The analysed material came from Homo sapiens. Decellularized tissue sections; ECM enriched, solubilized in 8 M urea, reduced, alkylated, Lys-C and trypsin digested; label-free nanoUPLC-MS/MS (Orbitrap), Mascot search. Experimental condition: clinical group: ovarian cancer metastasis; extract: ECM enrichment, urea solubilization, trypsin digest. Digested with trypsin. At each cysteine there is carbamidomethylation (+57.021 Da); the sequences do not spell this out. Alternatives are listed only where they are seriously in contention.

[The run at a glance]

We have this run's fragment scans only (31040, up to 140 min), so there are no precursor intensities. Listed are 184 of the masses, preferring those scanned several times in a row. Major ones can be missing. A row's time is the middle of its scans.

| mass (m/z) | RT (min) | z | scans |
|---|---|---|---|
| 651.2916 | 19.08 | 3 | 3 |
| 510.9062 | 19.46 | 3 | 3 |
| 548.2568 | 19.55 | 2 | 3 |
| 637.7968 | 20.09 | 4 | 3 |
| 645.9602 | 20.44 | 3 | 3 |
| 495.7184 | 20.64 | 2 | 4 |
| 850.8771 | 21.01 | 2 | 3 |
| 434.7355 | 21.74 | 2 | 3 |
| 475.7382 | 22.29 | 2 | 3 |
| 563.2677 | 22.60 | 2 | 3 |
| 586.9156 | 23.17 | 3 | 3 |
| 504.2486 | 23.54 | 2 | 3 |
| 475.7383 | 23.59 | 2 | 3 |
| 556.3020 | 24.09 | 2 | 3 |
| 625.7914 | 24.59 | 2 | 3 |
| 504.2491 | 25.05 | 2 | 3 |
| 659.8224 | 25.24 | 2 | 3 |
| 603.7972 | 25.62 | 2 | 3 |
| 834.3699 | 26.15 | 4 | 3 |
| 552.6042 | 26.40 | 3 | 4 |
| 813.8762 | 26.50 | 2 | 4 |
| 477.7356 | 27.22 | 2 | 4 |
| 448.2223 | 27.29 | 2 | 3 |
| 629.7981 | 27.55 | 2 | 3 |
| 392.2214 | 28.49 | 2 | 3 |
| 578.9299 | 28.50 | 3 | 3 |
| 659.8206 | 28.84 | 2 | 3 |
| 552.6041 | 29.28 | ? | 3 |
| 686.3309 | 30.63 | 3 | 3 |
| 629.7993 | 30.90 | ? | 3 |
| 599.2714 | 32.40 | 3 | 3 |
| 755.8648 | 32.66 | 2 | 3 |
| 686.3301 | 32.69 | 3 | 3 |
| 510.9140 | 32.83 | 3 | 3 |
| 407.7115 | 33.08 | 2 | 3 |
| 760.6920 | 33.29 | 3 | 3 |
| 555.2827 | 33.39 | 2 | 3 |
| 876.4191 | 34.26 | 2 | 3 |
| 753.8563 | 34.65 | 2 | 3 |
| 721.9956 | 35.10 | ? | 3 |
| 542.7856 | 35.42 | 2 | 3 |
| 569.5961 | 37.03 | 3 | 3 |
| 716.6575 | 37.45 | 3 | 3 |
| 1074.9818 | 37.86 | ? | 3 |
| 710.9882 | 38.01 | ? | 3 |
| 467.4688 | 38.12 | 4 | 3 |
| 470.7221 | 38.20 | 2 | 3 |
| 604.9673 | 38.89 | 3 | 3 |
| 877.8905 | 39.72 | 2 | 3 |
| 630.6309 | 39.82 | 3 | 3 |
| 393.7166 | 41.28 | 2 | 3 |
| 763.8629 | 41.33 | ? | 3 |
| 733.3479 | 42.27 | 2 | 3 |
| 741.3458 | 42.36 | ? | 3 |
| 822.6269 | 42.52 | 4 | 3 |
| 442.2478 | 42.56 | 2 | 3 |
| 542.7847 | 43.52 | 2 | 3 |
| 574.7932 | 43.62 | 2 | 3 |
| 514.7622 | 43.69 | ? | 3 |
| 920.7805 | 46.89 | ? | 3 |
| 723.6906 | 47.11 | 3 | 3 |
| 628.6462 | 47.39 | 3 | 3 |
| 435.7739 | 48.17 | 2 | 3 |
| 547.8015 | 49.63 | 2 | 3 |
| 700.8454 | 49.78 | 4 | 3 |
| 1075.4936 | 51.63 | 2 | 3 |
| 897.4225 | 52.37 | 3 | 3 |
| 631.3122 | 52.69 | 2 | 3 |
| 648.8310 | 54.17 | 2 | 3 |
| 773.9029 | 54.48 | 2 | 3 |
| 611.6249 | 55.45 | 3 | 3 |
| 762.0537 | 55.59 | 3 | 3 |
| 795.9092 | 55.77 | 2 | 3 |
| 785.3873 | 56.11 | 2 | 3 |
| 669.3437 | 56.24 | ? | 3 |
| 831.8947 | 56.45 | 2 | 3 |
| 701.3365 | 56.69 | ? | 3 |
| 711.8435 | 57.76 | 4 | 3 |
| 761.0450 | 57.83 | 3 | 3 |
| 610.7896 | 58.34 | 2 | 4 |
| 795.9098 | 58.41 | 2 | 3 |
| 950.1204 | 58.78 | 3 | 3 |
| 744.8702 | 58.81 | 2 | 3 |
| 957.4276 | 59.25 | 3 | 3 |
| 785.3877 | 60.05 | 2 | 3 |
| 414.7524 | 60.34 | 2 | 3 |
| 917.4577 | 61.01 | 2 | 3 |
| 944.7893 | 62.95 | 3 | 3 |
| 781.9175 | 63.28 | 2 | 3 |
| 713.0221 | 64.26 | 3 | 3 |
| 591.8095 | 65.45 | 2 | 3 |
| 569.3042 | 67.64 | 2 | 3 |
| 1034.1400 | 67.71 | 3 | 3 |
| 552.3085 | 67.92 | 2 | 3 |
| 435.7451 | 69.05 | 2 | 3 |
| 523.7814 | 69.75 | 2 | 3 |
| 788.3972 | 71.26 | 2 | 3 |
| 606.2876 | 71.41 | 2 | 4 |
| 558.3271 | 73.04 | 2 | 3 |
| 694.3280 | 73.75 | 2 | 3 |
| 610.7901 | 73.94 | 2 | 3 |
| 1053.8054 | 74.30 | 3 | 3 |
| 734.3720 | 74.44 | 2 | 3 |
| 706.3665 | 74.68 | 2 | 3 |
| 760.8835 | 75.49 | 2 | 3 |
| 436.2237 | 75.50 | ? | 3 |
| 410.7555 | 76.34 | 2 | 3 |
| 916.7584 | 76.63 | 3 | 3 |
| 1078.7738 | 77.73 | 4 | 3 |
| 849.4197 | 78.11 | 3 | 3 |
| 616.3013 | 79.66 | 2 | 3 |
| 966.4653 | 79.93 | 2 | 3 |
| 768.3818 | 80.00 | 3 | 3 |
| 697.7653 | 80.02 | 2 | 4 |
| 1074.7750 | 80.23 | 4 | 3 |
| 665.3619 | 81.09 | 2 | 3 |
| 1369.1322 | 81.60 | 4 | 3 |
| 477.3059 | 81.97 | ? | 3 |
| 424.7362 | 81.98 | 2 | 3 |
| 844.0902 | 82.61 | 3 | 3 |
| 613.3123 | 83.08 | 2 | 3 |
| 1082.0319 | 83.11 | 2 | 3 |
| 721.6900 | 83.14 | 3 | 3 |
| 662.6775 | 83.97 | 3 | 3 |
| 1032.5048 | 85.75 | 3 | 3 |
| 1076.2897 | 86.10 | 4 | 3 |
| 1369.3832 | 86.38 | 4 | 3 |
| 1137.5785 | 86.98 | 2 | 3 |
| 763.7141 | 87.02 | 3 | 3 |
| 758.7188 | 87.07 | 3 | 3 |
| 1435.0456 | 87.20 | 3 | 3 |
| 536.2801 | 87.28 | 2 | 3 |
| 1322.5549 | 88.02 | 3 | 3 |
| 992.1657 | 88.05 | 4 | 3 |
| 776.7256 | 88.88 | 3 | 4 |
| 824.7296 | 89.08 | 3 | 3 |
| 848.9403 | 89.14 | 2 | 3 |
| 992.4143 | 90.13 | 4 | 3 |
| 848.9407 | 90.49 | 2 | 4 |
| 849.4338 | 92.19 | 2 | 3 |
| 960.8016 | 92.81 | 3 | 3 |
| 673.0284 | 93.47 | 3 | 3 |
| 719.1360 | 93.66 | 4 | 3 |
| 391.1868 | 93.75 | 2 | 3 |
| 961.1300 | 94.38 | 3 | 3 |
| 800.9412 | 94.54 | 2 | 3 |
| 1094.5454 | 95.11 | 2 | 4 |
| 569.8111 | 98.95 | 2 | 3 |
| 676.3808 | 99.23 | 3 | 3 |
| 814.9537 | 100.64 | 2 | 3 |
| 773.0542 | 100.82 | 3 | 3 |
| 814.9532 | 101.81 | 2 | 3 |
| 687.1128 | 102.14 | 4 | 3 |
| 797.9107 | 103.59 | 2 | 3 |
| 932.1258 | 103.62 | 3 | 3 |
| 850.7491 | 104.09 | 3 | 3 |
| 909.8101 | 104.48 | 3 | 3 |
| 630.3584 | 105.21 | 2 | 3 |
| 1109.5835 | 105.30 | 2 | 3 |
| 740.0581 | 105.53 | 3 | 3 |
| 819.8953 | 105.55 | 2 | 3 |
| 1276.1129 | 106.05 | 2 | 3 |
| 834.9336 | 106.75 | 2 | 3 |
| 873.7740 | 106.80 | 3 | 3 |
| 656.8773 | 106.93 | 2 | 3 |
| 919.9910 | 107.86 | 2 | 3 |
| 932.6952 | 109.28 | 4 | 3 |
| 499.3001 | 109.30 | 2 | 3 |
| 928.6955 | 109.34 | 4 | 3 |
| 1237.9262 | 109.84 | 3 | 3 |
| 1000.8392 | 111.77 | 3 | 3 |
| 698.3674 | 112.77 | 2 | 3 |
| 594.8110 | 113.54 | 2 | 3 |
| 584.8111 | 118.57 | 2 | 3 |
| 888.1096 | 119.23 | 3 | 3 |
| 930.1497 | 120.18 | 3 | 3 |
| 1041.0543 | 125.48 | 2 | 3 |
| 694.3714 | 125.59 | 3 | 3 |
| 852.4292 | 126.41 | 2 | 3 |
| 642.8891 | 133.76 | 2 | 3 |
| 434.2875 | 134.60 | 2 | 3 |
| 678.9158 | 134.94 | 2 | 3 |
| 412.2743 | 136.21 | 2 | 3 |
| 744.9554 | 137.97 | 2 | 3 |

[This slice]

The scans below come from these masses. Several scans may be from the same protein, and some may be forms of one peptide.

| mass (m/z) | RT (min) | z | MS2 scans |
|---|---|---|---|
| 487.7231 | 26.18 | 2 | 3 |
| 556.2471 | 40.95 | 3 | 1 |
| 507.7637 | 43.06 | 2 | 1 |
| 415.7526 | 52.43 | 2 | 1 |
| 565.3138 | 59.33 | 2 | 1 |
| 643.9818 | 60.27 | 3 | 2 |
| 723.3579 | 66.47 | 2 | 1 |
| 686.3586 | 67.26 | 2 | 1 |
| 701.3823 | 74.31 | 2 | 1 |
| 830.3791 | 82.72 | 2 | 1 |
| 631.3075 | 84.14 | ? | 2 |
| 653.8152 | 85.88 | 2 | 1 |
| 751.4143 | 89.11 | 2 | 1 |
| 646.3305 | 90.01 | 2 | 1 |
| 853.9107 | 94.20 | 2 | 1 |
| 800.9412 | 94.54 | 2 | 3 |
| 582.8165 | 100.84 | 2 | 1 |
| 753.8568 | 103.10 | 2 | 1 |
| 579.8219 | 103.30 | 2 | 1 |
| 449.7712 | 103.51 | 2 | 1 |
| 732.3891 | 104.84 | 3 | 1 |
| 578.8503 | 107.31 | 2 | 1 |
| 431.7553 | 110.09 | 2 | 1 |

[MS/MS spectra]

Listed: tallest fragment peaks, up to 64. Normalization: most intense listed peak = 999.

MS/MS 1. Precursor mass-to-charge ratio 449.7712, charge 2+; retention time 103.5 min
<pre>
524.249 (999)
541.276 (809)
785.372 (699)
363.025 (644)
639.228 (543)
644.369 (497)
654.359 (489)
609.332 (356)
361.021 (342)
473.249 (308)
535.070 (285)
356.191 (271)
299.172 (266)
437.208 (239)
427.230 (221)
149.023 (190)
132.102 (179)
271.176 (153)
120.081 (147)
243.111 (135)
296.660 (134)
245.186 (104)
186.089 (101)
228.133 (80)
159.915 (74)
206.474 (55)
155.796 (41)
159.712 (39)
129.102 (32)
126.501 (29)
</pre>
ID: NALQNIIL
Certainty: 99%
Identified fragments: [(132.102, "y1"), (186.089, "b2"), (245.186, "y2"), (271.176, "a3"), (299.172, "b3"), (356.191, "int(LQN)"), (427.230, "b4"), (524.249, "b5-NH3"), (541.276, "b5"), (654.359, "b6")]

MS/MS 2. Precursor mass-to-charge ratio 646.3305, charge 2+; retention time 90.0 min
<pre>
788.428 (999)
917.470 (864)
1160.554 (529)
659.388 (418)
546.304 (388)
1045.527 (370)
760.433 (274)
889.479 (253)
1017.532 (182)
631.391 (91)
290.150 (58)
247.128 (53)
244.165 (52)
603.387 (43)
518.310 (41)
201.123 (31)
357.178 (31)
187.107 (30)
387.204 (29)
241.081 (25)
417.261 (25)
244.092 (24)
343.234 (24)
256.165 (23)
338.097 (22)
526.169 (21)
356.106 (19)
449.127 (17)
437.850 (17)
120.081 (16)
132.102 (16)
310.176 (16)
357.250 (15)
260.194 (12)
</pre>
ID: RLFELEEQDL
Certainty: 99%
Identified fragments: [(120.081, "imm F"), (132.102, "y1"), (244.092, "int(QD)"), (247.128, "y2"), (357.178, "y3-H2O"), (417.261, "b3"), (518.310, "a4"), (546.304, "b4"), (631.391, "a5"), (659.388, "b5"), (760.433, "a6"), (788.428, "b6"), (889.479, "a7"), (917.470, "b7"), (1017.532, "a8"), (1045.527, "b8"), (1160.554, "b9")]

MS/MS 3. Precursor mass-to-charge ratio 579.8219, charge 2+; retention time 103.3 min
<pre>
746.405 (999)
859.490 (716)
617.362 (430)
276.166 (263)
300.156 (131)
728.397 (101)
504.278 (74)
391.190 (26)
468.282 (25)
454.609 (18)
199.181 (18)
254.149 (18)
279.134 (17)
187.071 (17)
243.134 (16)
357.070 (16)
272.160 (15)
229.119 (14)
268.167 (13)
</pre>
ID: ADLLELIDTR
Certainty: 99%
Identified fragments: [(187.071, "b2"), (229.119, "int(DL)"), (243.134, "int(LE)"), (272.160, "a3"), (276.166, "y2"), (300.156, "b3"), (391.190, "y3"), (504.278, "y4"), (617.362, "y5"), (728.397, "y6-H2O"), (746.405, "y6"), (859.490, "y7")]

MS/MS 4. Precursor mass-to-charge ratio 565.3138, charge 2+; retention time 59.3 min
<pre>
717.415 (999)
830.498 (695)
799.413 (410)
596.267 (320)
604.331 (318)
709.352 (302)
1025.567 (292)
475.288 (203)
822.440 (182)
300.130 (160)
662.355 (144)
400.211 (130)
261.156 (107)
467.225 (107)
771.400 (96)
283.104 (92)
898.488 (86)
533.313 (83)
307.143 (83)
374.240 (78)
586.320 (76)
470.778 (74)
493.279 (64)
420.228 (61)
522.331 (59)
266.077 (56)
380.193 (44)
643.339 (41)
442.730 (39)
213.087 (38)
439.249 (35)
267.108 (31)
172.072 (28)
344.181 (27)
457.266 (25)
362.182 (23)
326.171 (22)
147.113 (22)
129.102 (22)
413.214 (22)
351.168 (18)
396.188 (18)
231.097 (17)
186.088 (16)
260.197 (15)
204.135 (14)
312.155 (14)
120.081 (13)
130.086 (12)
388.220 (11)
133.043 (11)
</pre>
ID: NGQILETIGGK
Certainty: 99%
Identified fragments: [(129.102, "y1-H2O"), (130.086, "y1-NH3"), (147.113, "y1"), (172.072, "b2"), (186.088, "int(GQ)"), (204.135, "y2"), (213.087, "int(ET-H2O)"), (231.097, "int(ET)"), (261.156, "y3"), (283.104, "b3-NH3"), (300.130, "b3"), (326.171, "int(LET-H2O)"), (344.181, "int(LET)"), (374.240, "y4"), (396.188, "b4-NH3"), (413.214, "b4"), (457.266, "int(ILET)"), (470.778, "y9-H2O(2+)"), (475.288, "y5"), (586.320, "y6-H2O"), (604.331, "y6"), (717.415, "y7"), (830.498, "y8")]

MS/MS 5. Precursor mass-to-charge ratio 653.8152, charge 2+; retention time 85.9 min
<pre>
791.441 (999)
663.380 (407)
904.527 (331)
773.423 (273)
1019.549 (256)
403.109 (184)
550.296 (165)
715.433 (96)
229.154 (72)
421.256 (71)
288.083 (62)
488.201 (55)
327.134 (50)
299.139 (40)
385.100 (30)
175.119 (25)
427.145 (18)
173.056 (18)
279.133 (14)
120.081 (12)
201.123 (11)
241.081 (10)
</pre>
ID: DGDDIQLEFVR
Certainty: 99%
Identified fragments: [(120.081, "imm F"), (173.056, "b2"), (175.119, "y1"), (288.083, "b3"), (385.100, "b4-H2O"), (403.109, "b4"), (421.256, "y3"), (550.296, "y4"), (663.380, "y5"), (773.423, "y6-H2O"), (791.441, "y6"), (904.527, "y7"), (1019.549, "y8")]

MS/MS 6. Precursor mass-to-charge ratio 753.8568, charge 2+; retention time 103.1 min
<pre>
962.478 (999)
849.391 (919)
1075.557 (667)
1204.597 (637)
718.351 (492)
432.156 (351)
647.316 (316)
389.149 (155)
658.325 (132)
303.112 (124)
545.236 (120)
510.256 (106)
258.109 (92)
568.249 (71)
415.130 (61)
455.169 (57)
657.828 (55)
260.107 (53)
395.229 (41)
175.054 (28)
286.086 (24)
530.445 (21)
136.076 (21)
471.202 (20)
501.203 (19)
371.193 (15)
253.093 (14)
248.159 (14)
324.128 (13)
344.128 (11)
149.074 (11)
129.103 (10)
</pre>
ID: [+43.0058]-MQELLMAHDFTK
Certainty: 85%
Identified fragments: [(129.103, "y1-H2O"), (175.054, "b1"), (248.159, "y2"), (253.093, "int(HD)"), (258.109, "int(QE)"), (286.086, "b2-NH3"), (303.112, "b2"), (324.128, "int(AHD)"), (371.193, "int(QEL)"), (395.229, "y3"), (415.130, "b3-NH3"), (432.156, "b3"), (455.169, "int(MAHD)"), (471.202, "int(AHDF)"), (510.256, "y4"), (545.236, "b4"), (647.316, "y5"), (657.828, "y11-H2O(2+)"), (658.325, "b5"), (718.351, "y6"), (849.391, "y7"), (962.478, "y8"), (1075.557, "y9"), (1204.597, "y10")]

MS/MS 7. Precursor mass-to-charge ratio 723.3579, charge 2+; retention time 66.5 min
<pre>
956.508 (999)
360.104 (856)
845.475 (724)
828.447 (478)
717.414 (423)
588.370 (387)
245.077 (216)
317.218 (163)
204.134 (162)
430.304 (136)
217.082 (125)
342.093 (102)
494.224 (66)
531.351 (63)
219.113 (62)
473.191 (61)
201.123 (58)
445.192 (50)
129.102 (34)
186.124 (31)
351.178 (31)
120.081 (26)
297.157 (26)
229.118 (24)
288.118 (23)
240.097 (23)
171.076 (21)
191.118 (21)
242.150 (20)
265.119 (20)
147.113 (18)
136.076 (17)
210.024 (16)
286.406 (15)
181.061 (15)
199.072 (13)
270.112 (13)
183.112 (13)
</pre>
ID: DEDLQQEGTLLGK
Certainty: 99%
Identified fragments: [(129.102, "y1-H2O"), (147.113, "y1"), (186.124, "y2-H2O"), (201.123, "int(DL-CO)"), (204.134, "y2"), (217.082, "a2"), (229.118, "int(DL)"), (242.150, "int(LQ)"), (245.077, "b2"), (288.118, "int(EGT)"), (317.218, "y3"), (342.093, "b3-H2O"), (360.104, "b3"), (430.304, "y4"), (445.192, "a4"), (473.191, "b4"), (531.351, "y5"), (588.370, "y6"), (717.414, "y7"), (828.447, "y8-NH3"), (845.475, "y8"), (956.508, "y9-NH3")]

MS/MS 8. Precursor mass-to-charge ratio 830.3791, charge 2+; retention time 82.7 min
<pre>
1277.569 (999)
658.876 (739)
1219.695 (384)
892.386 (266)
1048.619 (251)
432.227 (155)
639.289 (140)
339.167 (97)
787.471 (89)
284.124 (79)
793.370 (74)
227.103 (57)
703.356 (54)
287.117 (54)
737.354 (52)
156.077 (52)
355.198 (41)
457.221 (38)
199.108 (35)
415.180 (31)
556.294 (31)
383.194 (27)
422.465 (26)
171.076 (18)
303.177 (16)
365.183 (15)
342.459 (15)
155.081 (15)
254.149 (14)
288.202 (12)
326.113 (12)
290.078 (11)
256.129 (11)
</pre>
ID: VGPEPTTDCFVAVMH
Certainty: 99%
Identified fragments: [(156.077, "y1"), (254.149, "b3"), (284.124, "int(GPE)"), (287.117, "y2"), (355.198, "a4"), (365.183, "b4-H2O"), (383.194, "b4"), (415.180, "int(PTTD)"), (457.221, "y4"), (556.294, "y5"), (639.289, "y11(2+)"), (703.356, "y6"), (1277.569, "y11")]

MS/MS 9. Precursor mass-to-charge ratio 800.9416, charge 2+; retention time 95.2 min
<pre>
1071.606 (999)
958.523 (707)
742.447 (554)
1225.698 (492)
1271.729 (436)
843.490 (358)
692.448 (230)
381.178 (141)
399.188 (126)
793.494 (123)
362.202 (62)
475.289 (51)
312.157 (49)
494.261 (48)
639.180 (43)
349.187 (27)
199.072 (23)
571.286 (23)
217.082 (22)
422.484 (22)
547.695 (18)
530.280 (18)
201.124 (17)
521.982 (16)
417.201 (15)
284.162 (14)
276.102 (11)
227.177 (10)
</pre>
ID: ESISIIDTPGILSGAK
Certainty: 99%
Identified fragments: [(199.072, "b2-H2O"), (201.124, "y2-NH3"), (217.082, "b2"), (227.177, "int(II)"), (312.157, "b3-H2O"), (362.202, "y4"), (399.188, "b4-H2O"), (417.201, "b4"), (475.289, "y5"), (530.280, "b5"), (742.447, "y8"), (843.490, "y9"), (958.523, "y10"), (1071.606, "y11"), (1271.729, "y13")]

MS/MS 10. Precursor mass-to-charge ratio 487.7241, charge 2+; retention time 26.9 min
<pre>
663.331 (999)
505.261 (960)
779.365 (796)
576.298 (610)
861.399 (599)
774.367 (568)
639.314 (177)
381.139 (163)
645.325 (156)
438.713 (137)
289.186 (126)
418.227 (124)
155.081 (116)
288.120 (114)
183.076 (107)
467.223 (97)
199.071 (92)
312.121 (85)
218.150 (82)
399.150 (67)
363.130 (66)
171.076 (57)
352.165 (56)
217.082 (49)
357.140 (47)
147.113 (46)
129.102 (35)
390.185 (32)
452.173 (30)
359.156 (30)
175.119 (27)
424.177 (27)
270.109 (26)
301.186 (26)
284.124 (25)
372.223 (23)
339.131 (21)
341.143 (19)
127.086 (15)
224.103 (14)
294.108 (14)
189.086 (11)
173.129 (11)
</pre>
ID: [-17.0265]-QAESASEAAK
Certainty: 99%
Identified fragments: [(129.102, "y1-H2O"), (147.113, "y1"), (155.081, "a2"), (183.076, "b2"), (189.086, "int(ES-CO)"), (199.071, "int(ES-H2O)"), (217.082, "int(ES)"), (218.150, "y2"), (270.109, "int(AES-H2O)"), (284.124, "a3"), (288.120, "int(AES)"), (289.186, "y3"), (294.108, "b3-H2O"), (312.121, "b3"), (359.156, "int(AESA)"), (381.139, "b4-H2O"), (399.150, "b4"), (418.227, "y4"), (452.173, "b5-H2O"), (505.261, "y5"), (576.298, "y6"), (645.325, "y7-H2O"), (663.331, "y7"), (774.367, "y8-H2O")]

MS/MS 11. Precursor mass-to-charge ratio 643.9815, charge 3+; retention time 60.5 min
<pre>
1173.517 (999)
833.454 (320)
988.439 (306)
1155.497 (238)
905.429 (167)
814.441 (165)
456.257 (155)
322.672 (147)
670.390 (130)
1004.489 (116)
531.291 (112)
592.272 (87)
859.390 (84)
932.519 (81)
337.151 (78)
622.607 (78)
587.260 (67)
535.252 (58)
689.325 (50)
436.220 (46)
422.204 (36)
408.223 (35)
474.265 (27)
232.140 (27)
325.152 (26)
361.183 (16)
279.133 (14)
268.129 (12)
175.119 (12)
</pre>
ID: GPP[+15.9949]GPP[+15.9949]GPP[+15.9949]GEQGLP[+15.9949]GLEGR
Certainty: 65%
Identified fragments: [(175.119, "y1"), (232.140, "y2"), (268.129, "b3"), (322.672, "y6(2+)"), (325.152, "b4"), (361.183, "y3"), (422.204, "b5"), (456.257, "y4-H2O"), (474.265, "y4"), (531.291, "y5"), (535.252, "b6"), (592.272, "b7"), (689.325, "b8"), (814.441, "y8"), (859.390, "b10"), (988.439, "b11"), (1155.497, "b13-H2O"), (1173.517, "b13")]

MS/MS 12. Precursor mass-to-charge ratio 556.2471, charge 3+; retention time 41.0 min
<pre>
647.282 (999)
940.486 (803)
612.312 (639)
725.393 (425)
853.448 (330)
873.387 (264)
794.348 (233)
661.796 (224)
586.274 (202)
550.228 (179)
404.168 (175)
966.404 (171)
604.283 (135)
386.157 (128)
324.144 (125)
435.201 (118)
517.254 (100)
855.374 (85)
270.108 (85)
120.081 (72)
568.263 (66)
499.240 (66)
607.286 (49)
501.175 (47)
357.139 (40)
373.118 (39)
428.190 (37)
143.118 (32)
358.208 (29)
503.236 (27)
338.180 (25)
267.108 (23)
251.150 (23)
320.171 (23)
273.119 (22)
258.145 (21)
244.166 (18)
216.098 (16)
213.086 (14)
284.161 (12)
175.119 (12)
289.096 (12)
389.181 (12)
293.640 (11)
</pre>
ID: EHHISPGDFPDCQK
Certainty: 99%
Identified fragments: [(120.081, "imm F"), (213.086, "int(PD)"), (251.150, "int(HI)"), (258.145, "y2-NH3"), (267.108, "b2"), (270.108, "int(PGD)"), (289.096, "int(CQ)"), (293.640, "b5-H2O(2+)"), (320.171, "int(HIS-H2O)"), (324.144, "y5(2+)"), (338.180, "int(HIS)"), (357.139, "int(SPGD)"), (373.118, "int(PDC)"), (386.157, "b3-H2O"), (404.168, "b3"), (428.190, "b8-H2O(2+)"), (435.201, "y3"), (499.240, "b4-H2O"), (501.175, "int(PDCQ)"), (517.254, "b4"), (550.228, "y4"), (586.274, "b5-H2O"), (604.283, "b5"), (647.282, "y5"), (794.348, "y6"), (855.374, "b8-H2O"), (873.387, "b8"), (966.404, "y8")]

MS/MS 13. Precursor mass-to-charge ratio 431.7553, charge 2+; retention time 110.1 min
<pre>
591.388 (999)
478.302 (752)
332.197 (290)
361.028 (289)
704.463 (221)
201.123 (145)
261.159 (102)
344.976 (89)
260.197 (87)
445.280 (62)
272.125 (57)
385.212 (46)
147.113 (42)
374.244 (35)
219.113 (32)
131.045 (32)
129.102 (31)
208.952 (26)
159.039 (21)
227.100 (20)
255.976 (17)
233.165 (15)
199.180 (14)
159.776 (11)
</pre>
ID: [+43.0058]-DIIFAIK
Certainty: 85%
Identified fragments: [(129.102, "y1-H2O"), (131.045, "a1"), (147.113, "y1"), (159.039, "b1"), (219.113, "int(FA)"), (233.165, "int(IF-CO)"), (260.197, "y2"), (261.159, "int(IF)"), (272.125, "b2"), (332.197, "int(IFA)"), (374.244, "int(IIF)"), (385.212, "b3"), (445.280, "int(IIFA)"), (478.302, "y4"), (591.388, "y5"), (704.463, "y6")]

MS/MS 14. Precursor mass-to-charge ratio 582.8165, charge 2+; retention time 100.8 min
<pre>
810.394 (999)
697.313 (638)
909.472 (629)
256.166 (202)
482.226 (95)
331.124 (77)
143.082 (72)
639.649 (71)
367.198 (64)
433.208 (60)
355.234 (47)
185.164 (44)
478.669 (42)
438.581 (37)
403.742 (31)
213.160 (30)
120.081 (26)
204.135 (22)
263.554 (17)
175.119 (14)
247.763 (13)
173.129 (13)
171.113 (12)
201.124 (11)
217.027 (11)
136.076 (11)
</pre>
ID: [+43.0058]-VLVLSQDYGK
Certainty: 85%
Identified fragments: [(136.076, "imm Y"), (143.082, "b1"), (173.129, "int(LS-CO)"), (185.164, "int(LV-CO)"), (201.124, "int(LS)"), (204.135, "y2"), (213.160, "int(LV)"), (256.166, "b2"), (331.124, "int(SQD)"), (355.234, "b3"), (367.198, "y3"), (482.226, "y4"), (697.313, "y6"), (810.394, "y7"), (909.472, "y8")]

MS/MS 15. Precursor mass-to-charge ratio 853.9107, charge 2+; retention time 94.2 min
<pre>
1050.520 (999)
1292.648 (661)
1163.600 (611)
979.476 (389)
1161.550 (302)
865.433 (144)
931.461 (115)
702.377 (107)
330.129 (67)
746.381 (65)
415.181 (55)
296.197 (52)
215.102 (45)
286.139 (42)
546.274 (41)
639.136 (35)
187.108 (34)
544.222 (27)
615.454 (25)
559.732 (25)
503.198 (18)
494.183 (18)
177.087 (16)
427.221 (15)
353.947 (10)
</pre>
ID: DVAEEIANYRPTLDT
Certainty: 99%
Identified fragments: [(187.108, "a2"), (215.102, "b2"), (286.139, "b3"), (330.129, "int(AEE)"), (415.181, "b4"), (544.222, "b5"), (546.274, "y5"), (702.377, "y6"), (865.433, "y7"), (979.476, "y8"), (1050.520, "y9"), (1161.550, "b10"), (1163.600, "y10"), (1292.648, "y11")]

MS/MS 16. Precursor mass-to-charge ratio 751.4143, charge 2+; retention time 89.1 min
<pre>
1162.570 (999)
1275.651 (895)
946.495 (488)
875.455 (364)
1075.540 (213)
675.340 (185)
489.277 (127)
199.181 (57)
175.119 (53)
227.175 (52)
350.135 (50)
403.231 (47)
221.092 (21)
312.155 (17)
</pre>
ID: LILSEASLADLNSR
Certainty: 99%
Identified fragments: [(175.119, "y1"), (199.181, "a2"), (227.175, "b2"), (489.277, "y4"), (675.340, "y6"), (875.455, "y8"), (946.495, "y9"), (1075.540, "y10"), (1162.570, "y11"), (1275.651, "y12")]

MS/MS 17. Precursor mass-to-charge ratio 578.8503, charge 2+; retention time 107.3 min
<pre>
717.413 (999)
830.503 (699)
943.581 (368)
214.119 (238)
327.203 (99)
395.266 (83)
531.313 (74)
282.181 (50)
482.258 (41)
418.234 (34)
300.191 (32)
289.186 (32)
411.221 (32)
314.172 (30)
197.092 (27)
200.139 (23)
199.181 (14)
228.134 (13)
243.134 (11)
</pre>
ID: VNLLSVLEAAK
Certainty: 99%
Identified fragments: [(197.092, "b2-NH3"), (200.139, "y2-H2O"), (214.119, "b2"), (228.134, "int(NL)"), (243.134, "int(LE)"), (282.181, "int(LSV-H2O)"), (289.186, "y3"), (300.191, "int(LSV)"), (314.172, "int(LEA)"), (327.203, "b3"), (531.313, "y5"), (717.413, "y7"), (830.503, "y8"), (943.581, "y9")]

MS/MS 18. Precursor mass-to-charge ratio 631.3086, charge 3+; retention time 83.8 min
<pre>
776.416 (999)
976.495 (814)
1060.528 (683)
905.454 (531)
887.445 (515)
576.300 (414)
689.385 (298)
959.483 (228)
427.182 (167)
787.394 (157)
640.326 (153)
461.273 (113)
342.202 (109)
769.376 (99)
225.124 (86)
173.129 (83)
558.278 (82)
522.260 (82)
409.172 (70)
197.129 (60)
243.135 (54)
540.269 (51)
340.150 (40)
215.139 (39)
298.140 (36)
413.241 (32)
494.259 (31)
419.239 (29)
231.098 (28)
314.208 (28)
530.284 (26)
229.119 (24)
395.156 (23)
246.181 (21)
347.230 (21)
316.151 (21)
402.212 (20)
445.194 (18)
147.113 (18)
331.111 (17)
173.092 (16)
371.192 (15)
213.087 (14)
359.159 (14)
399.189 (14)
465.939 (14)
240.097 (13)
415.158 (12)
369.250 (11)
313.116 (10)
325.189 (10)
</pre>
ID: ELDSLQTEAESLDNTVK
Certainty: 99%
Identified fragments: [(147.113, "y1"), (213.087, "int(TE-H2O)"), (215.139, "a2"), (225.124, "b2-H2O"), (229.119, "int(LD)"), (231.098, "int(TE)"), (243.135, "b2"), (246.181, "y2"), (298.140, "int(LDS-H2O)"), (316.151, "int(LDS)"), (340.150, "b3-H2O"), (347.230, "y3"), (359.159, "int(QTE)"), (427.182, "b4-H2O"), (445.194, "b4"), (461.273, "y4"), (530.284, "a5"), (540.269, "b5-H2O"), (558.278, "b5"), (576.300, "y5"), (689.385, "y6"), (769.376, "b7-H2O"), (776.416, "y7"), (887.445, "y8-H2O"), (905.454, "y8"), (976.495, "y9")]

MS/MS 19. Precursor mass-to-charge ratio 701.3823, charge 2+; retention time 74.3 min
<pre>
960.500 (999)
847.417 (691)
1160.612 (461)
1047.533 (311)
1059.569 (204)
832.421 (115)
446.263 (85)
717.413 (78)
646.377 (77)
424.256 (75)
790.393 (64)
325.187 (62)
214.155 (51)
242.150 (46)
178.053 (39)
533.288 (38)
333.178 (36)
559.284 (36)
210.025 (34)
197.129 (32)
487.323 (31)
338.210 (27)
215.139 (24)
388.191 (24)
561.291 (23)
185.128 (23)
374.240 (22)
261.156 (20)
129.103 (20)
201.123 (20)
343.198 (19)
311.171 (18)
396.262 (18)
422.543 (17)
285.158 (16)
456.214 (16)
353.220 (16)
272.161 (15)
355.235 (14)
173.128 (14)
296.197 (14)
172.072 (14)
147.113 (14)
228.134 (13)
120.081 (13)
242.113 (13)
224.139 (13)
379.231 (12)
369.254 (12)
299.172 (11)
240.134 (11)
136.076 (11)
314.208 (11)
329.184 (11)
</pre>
ID: AGLTVLGTQDLGEK
Certainty: 99%
Identified fragments: [(129.103, "y1-H2O"), (147.113, "y1"), (173.128, "int(TV-CO)"), (197.129, "int(LT-H2O)"), (201.123, "int(TV)"), (214.155, "a3"), (215.139, "int(LT)"), (224.139, "b3-H2O"), (242.150, "b3"), (272.161, "int(GLT)"), (296.197, "int(LTV-H2O)"), (314.208, "int(LTV)"), (325.187, "b4-H2O"), (333.178, "y3"), (343.198, "b4"), (424.256, "b5-H2O"), (446.263, "y4"), (561.291, "y5"), (790.393, "y7"), (847.417, "y8"), (960.500, "y9"), (1059.569, "y10"), (1160.612, "y11")]

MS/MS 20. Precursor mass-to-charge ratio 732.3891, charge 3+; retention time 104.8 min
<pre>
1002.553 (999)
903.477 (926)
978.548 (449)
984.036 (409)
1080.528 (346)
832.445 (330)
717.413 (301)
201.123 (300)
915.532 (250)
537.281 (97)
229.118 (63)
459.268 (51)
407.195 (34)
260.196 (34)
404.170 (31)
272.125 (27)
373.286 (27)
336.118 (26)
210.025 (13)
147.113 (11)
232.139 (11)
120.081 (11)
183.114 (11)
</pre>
ID: DISDLGQHTLIVADTENLLK
Certainty: 90%
Identified fragments: [(147.113, "y1"), (201.123, "a2"), (229.118, "b2"), (260.196, "y2"), (373.286, "y3"), (717.413, "y6"), (832.445, "y7"), (903.477, "y8"), (984.036, "y18(2+)"), (1002.553, "y9"), (1080.528, "b10")]

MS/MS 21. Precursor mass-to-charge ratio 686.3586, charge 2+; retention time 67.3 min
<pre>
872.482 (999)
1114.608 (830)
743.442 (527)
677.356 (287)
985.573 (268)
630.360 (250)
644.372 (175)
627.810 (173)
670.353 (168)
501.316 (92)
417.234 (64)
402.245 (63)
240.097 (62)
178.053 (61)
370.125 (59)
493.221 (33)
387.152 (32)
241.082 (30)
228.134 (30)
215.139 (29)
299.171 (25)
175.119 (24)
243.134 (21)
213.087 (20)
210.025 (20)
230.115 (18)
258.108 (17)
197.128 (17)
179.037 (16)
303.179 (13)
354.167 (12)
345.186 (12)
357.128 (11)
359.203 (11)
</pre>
ID: QEEIEIEVVQR
Certainty: 99%
Identified fragments: [(175.119, "y1"), (215.139, "int(EI-CO)"), (228.134, "int(VQ)"), (230.115, "a2"), (240.097, "b2-H2O"), (241.082, "b2-NH3"), (243.134, "int(EI)"), (258.108, "b2"), (303.179, "y2"), (370.125, "b3-NH3"), (387.152, "b3"), (402.245, "y3"), (501.316, "y4"), (630.360, "y5"), (677.356, "parent-H2O(2+)"), (743.442, "y6"), (872.482, "y7"), (985.573, "y8"), (1114.608, "y9")]

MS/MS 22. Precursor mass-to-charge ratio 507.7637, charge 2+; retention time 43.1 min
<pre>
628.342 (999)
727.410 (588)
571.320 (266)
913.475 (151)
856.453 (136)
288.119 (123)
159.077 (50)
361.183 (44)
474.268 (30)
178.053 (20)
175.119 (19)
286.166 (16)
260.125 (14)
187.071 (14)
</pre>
ID: TGEVGPLGER
Certainty: 99%
Identified fragments: [(159.077, "b2"), (175.119, "y1"), (187.071, "int(GE)"), (260.125, "a3"), (286.166, "y5(2+)"), (288.119, "b3"), (361.183, "y3"), (474.268, "y4"), (571.320, "y5"), (628.342, "y6"), (727.410, "y7"), (856.453, "y8"), (913.475, "y9")]

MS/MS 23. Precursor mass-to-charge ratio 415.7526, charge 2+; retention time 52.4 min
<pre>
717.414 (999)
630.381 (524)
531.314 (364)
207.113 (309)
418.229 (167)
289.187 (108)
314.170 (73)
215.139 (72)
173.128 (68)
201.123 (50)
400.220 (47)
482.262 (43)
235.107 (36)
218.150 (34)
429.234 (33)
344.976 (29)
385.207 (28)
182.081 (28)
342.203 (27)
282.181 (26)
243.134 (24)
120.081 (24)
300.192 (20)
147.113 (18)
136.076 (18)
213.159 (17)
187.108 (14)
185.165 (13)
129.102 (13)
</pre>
Against scan 17, this peptide measures about 326.20 Da lighter. The peaks in common include scan 17's y3, y5 and y7.
ID: LSVLEAAK
Certainty: 99%
Identified fragments: [(129.102, "y1-H2O"), (147.113, "y1"), (173.128, "a2"), (185.165, "int(VL-CO)"), (187.108, "int(SV)"), (201.123, "b2"), (213.159, "int(VL)"), (215.139, "int(LE-CO)"), (218.150, "y2"), (243.134, "int(LE)"), (282.181, "b3-H2O"), (289.187, "y3"), (300.192, "b3"), (314.170, "int(LEA)"), (342.203, "int(VLE)"), (385.207, "int(LEAA)"), (400.220, "y4-H2O"), (418.229, "y4"), (429.234, "int(SVLE)"), (531.314, "y5"), (630.381, "y6"), (717.414, "y7")]

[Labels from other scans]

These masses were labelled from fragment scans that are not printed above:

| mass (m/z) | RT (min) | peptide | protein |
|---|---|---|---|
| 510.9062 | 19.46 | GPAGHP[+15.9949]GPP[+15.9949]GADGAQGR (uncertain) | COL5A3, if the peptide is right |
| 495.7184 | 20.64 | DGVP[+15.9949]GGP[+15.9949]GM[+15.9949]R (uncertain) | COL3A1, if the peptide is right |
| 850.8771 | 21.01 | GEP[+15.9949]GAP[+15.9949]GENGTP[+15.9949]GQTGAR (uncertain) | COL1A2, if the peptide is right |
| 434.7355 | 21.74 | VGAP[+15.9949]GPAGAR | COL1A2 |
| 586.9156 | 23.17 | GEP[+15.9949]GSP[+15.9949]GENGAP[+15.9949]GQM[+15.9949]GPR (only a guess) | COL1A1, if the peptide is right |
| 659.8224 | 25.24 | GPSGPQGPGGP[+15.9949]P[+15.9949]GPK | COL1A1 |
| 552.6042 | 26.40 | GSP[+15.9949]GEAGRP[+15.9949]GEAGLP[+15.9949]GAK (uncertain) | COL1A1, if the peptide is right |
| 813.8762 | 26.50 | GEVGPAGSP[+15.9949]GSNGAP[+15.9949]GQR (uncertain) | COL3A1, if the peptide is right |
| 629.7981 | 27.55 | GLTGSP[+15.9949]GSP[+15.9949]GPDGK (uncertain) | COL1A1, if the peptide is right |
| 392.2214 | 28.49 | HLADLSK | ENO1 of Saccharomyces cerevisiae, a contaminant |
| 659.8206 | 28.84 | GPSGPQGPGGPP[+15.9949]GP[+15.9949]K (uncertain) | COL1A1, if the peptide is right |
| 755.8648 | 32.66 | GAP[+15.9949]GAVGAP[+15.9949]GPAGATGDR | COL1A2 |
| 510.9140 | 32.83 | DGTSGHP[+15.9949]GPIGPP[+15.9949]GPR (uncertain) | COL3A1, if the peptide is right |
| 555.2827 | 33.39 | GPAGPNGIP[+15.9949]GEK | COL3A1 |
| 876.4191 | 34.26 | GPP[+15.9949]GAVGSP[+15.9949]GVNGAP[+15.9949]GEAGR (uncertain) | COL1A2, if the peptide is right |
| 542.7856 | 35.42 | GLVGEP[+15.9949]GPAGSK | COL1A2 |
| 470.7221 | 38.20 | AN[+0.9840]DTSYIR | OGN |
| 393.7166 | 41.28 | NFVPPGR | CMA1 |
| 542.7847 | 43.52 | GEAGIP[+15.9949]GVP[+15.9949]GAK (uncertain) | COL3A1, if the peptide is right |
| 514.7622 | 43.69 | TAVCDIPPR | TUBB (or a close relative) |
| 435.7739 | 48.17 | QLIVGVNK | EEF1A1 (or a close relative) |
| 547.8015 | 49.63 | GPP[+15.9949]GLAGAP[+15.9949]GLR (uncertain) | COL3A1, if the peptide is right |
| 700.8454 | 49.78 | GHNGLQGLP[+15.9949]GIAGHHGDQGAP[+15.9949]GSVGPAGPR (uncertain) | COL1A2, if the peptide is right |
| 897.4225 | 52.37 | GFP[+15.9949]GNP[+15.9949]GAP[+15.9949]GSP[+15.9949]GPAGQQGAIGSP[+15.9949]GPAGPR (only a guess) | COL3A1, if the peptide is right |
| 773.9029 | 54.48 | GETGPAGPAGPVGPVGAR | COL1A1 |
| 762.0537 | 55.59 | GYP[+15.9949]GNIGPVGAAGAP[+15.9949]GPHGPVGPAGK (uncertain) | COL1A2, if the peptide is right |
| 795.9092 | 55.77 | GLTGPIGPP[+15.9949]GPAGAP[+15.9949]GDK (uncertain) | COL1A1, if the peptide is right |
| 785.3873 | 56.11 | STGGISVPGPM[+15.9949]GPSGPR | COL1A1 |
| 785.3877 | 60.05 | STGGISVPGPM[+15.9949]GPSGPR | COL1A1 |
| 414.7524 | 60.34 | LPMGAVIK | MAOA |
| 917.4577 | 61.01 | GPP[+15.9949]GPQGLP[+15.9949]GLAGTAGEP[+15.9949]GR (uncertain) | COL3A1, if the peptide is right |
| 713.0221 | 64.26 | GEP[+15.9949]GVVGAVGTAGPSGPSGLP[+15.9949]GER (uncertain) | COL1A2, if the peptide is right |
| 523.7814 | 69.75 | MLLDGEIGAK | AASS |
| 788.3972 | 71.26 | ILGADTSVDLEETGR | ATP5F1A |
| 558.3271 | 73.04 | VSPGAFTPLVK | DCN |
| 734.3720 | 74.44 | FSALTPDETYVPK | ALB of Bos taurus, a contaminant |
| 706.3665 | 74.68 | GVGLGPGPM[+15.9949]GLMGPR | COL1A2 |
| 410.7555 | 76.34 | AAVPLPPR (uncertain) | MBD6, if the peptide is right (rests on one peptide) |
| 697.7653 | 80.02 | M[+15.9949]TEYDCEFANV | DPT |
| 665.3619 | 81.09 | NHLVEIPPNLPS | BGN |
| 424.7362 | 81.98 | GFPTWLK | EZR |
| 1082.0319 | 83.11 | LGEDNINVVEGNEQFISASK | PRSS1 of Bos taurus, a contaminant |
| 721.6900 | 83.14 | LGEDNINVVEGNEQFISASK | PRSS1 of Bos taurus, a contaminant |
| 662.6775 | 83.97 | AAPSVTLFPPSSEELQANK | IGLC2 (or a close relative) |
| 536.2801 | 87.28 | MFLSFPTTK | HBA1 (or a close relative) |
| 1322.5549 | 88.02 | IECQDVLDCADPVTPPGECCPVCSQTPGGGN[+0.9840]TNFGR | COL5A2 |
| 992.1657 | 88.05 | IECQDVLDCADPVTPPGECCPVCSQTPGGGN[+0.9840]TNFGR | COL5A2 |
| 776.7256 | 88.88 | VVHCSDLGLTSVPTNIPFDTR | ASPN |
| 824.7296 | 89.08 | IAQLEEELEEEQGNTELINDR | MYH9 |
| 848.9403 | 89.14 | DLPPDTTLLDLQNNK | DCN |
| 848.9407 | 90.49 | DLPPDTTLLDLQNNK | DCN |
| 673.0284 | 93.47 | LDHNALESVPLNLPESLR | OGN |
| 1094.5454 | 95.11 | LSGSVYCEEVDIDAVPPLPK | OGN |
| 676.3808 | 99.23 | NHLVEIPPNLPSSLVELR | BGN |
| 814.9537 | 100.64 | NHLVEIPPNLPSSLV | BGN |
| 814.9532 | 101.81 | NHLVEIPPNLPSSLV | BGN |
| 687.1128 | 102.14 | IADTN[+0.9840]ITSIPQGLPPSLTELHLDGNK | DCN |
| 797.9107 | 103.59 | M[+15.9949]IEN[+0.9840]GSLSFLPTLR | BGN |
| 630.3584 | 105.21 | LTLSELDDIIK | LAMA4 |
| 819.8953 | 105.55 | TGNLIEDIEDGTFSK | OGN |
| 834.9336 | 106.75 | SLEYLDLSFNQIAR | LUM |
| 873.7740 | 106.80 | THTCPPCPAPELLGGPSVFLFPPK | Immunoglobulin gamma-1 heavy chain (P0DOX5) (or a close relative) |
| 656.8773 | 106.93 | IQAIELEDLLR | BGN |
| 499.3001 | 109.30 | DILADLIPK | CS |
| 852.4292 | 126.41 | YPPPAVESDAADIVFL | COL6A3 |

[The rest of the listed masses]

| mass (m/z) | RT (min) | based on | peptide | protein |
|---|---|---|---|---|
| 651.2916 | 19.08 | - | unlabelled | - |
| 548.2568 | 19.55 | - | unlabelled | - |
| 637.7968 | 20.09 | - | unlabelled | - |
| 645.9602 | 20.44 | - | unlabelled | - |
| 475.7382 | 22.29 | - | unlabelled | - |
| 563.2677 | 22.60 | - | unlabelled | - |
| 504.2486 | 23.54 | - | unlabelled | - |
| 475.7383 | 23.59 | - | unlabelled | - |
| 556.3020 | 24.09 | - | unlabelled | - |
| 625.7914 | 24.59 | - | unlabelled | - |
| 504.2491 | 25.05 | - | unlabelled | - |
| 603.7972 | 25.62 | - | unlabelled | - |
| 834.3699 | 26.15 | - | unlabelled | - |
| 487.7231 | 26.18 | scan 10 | [-17.0265]-QAESASEAAK | BCAP31 |
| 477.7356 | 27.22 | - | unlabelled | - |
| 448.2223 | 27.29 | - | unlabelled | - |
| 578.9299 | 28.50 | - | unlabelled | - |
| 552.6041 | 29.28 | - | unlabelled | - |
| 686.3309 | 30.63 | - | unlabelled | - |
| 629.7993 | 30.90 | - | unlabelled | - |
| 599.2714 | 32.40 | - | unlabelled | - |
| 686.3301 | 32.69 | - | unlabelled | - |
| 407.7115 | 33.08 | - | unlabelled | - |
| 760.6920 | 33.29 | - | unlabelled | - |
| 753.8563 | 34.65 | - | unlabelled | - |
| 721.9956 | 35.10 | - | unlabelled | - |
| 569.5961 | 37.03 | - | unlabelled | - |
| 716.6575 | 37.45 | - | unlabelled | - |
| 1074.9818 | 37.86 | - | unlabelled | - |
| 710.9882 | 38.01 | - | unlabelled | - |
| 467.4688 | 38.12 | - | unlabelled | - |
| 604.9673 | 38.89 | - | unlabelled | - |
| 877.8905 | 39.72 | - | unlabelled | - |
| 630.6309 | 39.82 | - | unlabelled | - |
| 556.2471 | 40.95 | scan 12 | EHHISPGDFPDCQK | EHD2 |
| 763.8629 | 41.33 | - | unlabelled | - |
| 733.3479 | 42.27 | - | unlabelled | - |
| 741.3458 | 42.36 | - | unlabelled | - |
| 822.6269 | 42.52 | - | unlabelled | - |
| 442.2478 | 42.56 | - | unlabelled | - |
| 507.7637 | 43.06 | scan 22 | TGEVGPLGER | COL5A3 |
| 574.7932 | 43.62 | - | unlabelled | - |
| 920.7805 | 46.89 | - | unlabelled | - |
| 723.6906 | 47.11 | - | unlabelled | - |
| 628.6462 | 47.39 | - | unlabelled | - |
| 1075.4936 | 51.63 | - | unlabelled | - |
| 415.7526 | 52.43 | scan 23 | LSVLEAAK | PRXL2A |
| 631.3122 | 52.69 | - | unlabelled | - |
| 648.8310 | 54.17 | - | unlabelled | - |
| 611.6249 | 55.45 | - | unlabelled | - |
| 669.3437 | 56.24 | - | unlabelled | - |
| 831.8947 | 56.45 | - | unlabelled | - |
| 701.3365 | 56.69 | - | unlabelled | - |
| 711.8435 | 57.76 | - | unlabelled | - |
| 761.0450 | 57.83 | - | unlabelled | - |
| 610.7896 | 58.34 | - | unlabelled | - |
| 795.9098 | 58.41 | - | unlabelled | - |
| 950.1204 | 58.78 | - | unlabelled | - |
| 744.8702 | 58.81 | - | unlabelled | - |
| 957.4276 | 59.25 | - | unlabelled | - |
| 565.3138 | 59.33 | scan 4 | NGQILETIGGK | POSTN |
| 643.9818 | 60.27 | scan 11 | GPP[+15.9949]GPP[+15.9949]GPP[+15.9949]GEQGLP[+15.9949]GLEGR (uncertain) | COL5A3, if the peptide is right |
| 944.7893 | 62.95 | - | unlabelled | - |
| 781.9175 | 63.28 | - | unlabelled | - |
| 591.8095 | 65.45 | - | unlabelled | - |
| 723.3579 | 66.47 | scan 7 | DEDLQQEGTLLGK | SUN2 |
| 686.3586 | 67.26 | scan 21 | QEEIEIEVVQR | FLOT2 |
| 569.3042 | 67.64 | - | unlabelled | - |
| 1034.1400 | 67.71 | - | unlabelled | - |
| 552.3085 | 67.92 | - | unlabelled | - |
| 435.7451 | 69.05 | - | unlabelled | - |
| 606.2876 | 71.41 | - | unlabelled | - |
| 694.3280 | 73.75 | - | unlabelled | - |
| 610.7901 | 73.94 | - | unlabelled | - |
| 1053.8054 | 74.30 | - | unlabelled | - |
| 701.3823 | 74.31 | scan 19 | AGLTVLGTQDLGEK | COL5A3 |
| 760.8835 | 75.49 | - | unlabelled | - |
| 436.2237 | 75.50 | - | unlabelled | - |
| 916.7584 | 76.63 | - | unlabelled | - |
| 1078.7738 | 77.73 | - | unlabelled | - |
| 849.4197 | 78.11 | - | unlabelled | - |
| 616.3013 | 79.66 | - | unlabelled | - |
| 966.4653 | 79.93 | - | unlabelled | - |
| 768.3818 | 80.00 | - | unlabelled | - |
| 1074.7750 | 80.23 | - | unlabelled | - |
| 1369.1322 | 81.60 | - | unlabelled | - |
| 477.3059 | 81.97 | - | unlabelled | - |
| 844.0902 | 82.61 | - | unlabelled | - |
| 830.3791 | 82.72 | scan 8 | VGPEPTTDCFVAVMH | EHD2 |
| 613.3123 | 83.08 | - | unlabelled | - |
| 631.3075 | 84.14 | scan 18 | ELDSLQTEAESLDNTVK | LAMB1 |
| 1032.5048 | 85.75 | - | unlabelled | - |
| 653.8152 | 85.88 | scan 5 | DGDDIQLEFVR | DDOST |
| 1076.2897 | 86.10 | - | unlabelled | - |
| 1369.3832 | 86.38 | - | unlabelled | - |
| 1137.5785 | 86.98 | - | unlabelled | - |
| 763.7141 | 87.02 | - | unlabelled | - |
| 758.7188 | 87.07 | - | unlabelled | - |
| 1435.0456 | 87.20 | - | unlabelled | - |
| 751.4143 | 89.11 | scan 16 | LILSEASLADLNSR | MTARC1 |
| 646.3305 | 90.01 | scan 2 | RLFELEEQDL | EHD2 |
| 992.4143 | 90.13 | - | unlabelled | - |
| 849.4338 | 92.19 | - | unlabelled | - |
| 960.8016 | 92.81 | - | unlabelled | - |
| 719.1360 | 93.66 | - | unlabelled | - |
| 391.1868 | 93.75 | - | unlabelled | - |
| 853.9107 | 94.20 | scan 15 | DVAEEIANYRPTLDT | SPTBN1 |
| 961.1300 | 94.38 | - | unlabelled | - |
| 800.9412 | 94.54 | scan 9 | ESISIIDTPGILSGAK | EHD2 |
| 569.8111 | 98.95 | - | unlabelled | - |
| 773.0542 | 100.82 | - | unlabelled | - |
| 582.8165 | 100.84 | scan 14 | [+43.0058]-VLVLSQDYGK | SPTBN1 |
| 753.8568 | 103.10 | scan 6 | [+43.0058]-MQELLMAHDFTK | EHD2 |
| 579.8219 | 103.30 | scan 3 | ADLLELIDTR | SPTBN1 (or a close relative) |
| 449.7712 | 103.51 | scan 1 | NALQNIIL | POSTN |
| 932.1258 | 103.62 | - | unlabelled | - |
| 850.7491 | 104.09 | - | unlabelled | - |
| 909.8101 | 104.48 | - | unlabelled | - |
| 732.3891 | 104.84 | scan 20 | DISDLGQHTLIVADTENLLK | DDOST |
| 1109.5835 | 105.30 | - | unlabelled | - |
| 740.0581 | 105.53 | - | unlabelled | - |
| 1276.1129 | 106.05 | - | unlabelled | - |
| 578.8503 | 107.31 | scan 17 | VNLLSVLEAAK | PRXL2A |
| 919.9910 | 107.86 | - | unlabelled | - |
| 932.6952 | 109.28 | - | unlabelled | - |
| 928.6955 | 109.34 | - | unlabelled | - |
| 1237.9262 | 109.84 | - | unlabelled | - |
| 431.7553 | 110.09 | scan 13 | [+43.0058]-DIIFAIK | PDHB (or a close relative) |
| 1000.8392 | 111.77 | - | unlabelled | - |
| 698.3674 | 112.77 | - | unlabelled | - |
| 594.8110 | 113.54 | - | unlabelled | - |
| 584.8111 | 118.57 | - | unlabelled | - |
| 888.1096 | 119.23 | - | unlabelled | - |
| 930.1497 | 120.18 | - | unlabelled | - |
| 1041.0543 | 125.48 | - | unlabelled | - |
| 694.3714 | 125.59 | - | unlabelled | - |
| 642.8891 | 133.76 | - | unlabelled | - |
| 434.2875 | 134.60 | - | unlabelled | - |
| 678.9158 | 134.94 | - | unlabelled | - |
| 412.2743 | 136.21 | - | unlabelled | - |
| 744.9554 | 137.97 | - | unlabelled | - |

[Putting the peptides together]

- Scans 1 and 4: 2 peptides of Periostin (POSTN, Q15063). These scans cover residues 445-455 and 557-564 of its 836 residues.
- Scans 2, 6, 8, 9 and 12: 5 peptides of EH domain-containing protein 2 (EHD2, Q9NZN4). These scans cover residues 88-102, 147-162, 269-278 and 345-370 of its 543 residues.
- Scans 3, 14 and 15: 3 peptides of Spectrin beta chain, non-erythrocytic 1 (SPTBN1, Q01082). These scans cover residues 549-558, 788-802 and 1788-1797 of its 2364 residues. 1 of the peptides could also come from a close relative.
- Scans 5 and 20: 2 peptides of Dolichyl-diphosphooligosaccharide--protein glycosyltransferase 48 kDa subunit (DDOST, P39656). These scans cover residues 163-182 and 349-359 of its 456 residues.
- Scans 17 and 23: 2 peptides of Peroxiredoxin-like 2A (PRXL2A, Q9BRX8). These scans cover residues 207-217 of its 229 residues.
- Scans 19 and 22: 2 peptides of Collagen alpha-3(V) chain (COL5A3, P25940). These scans cover residues 182-195 and 925-934 of its 1745 residues. Scan 11 may belong here too.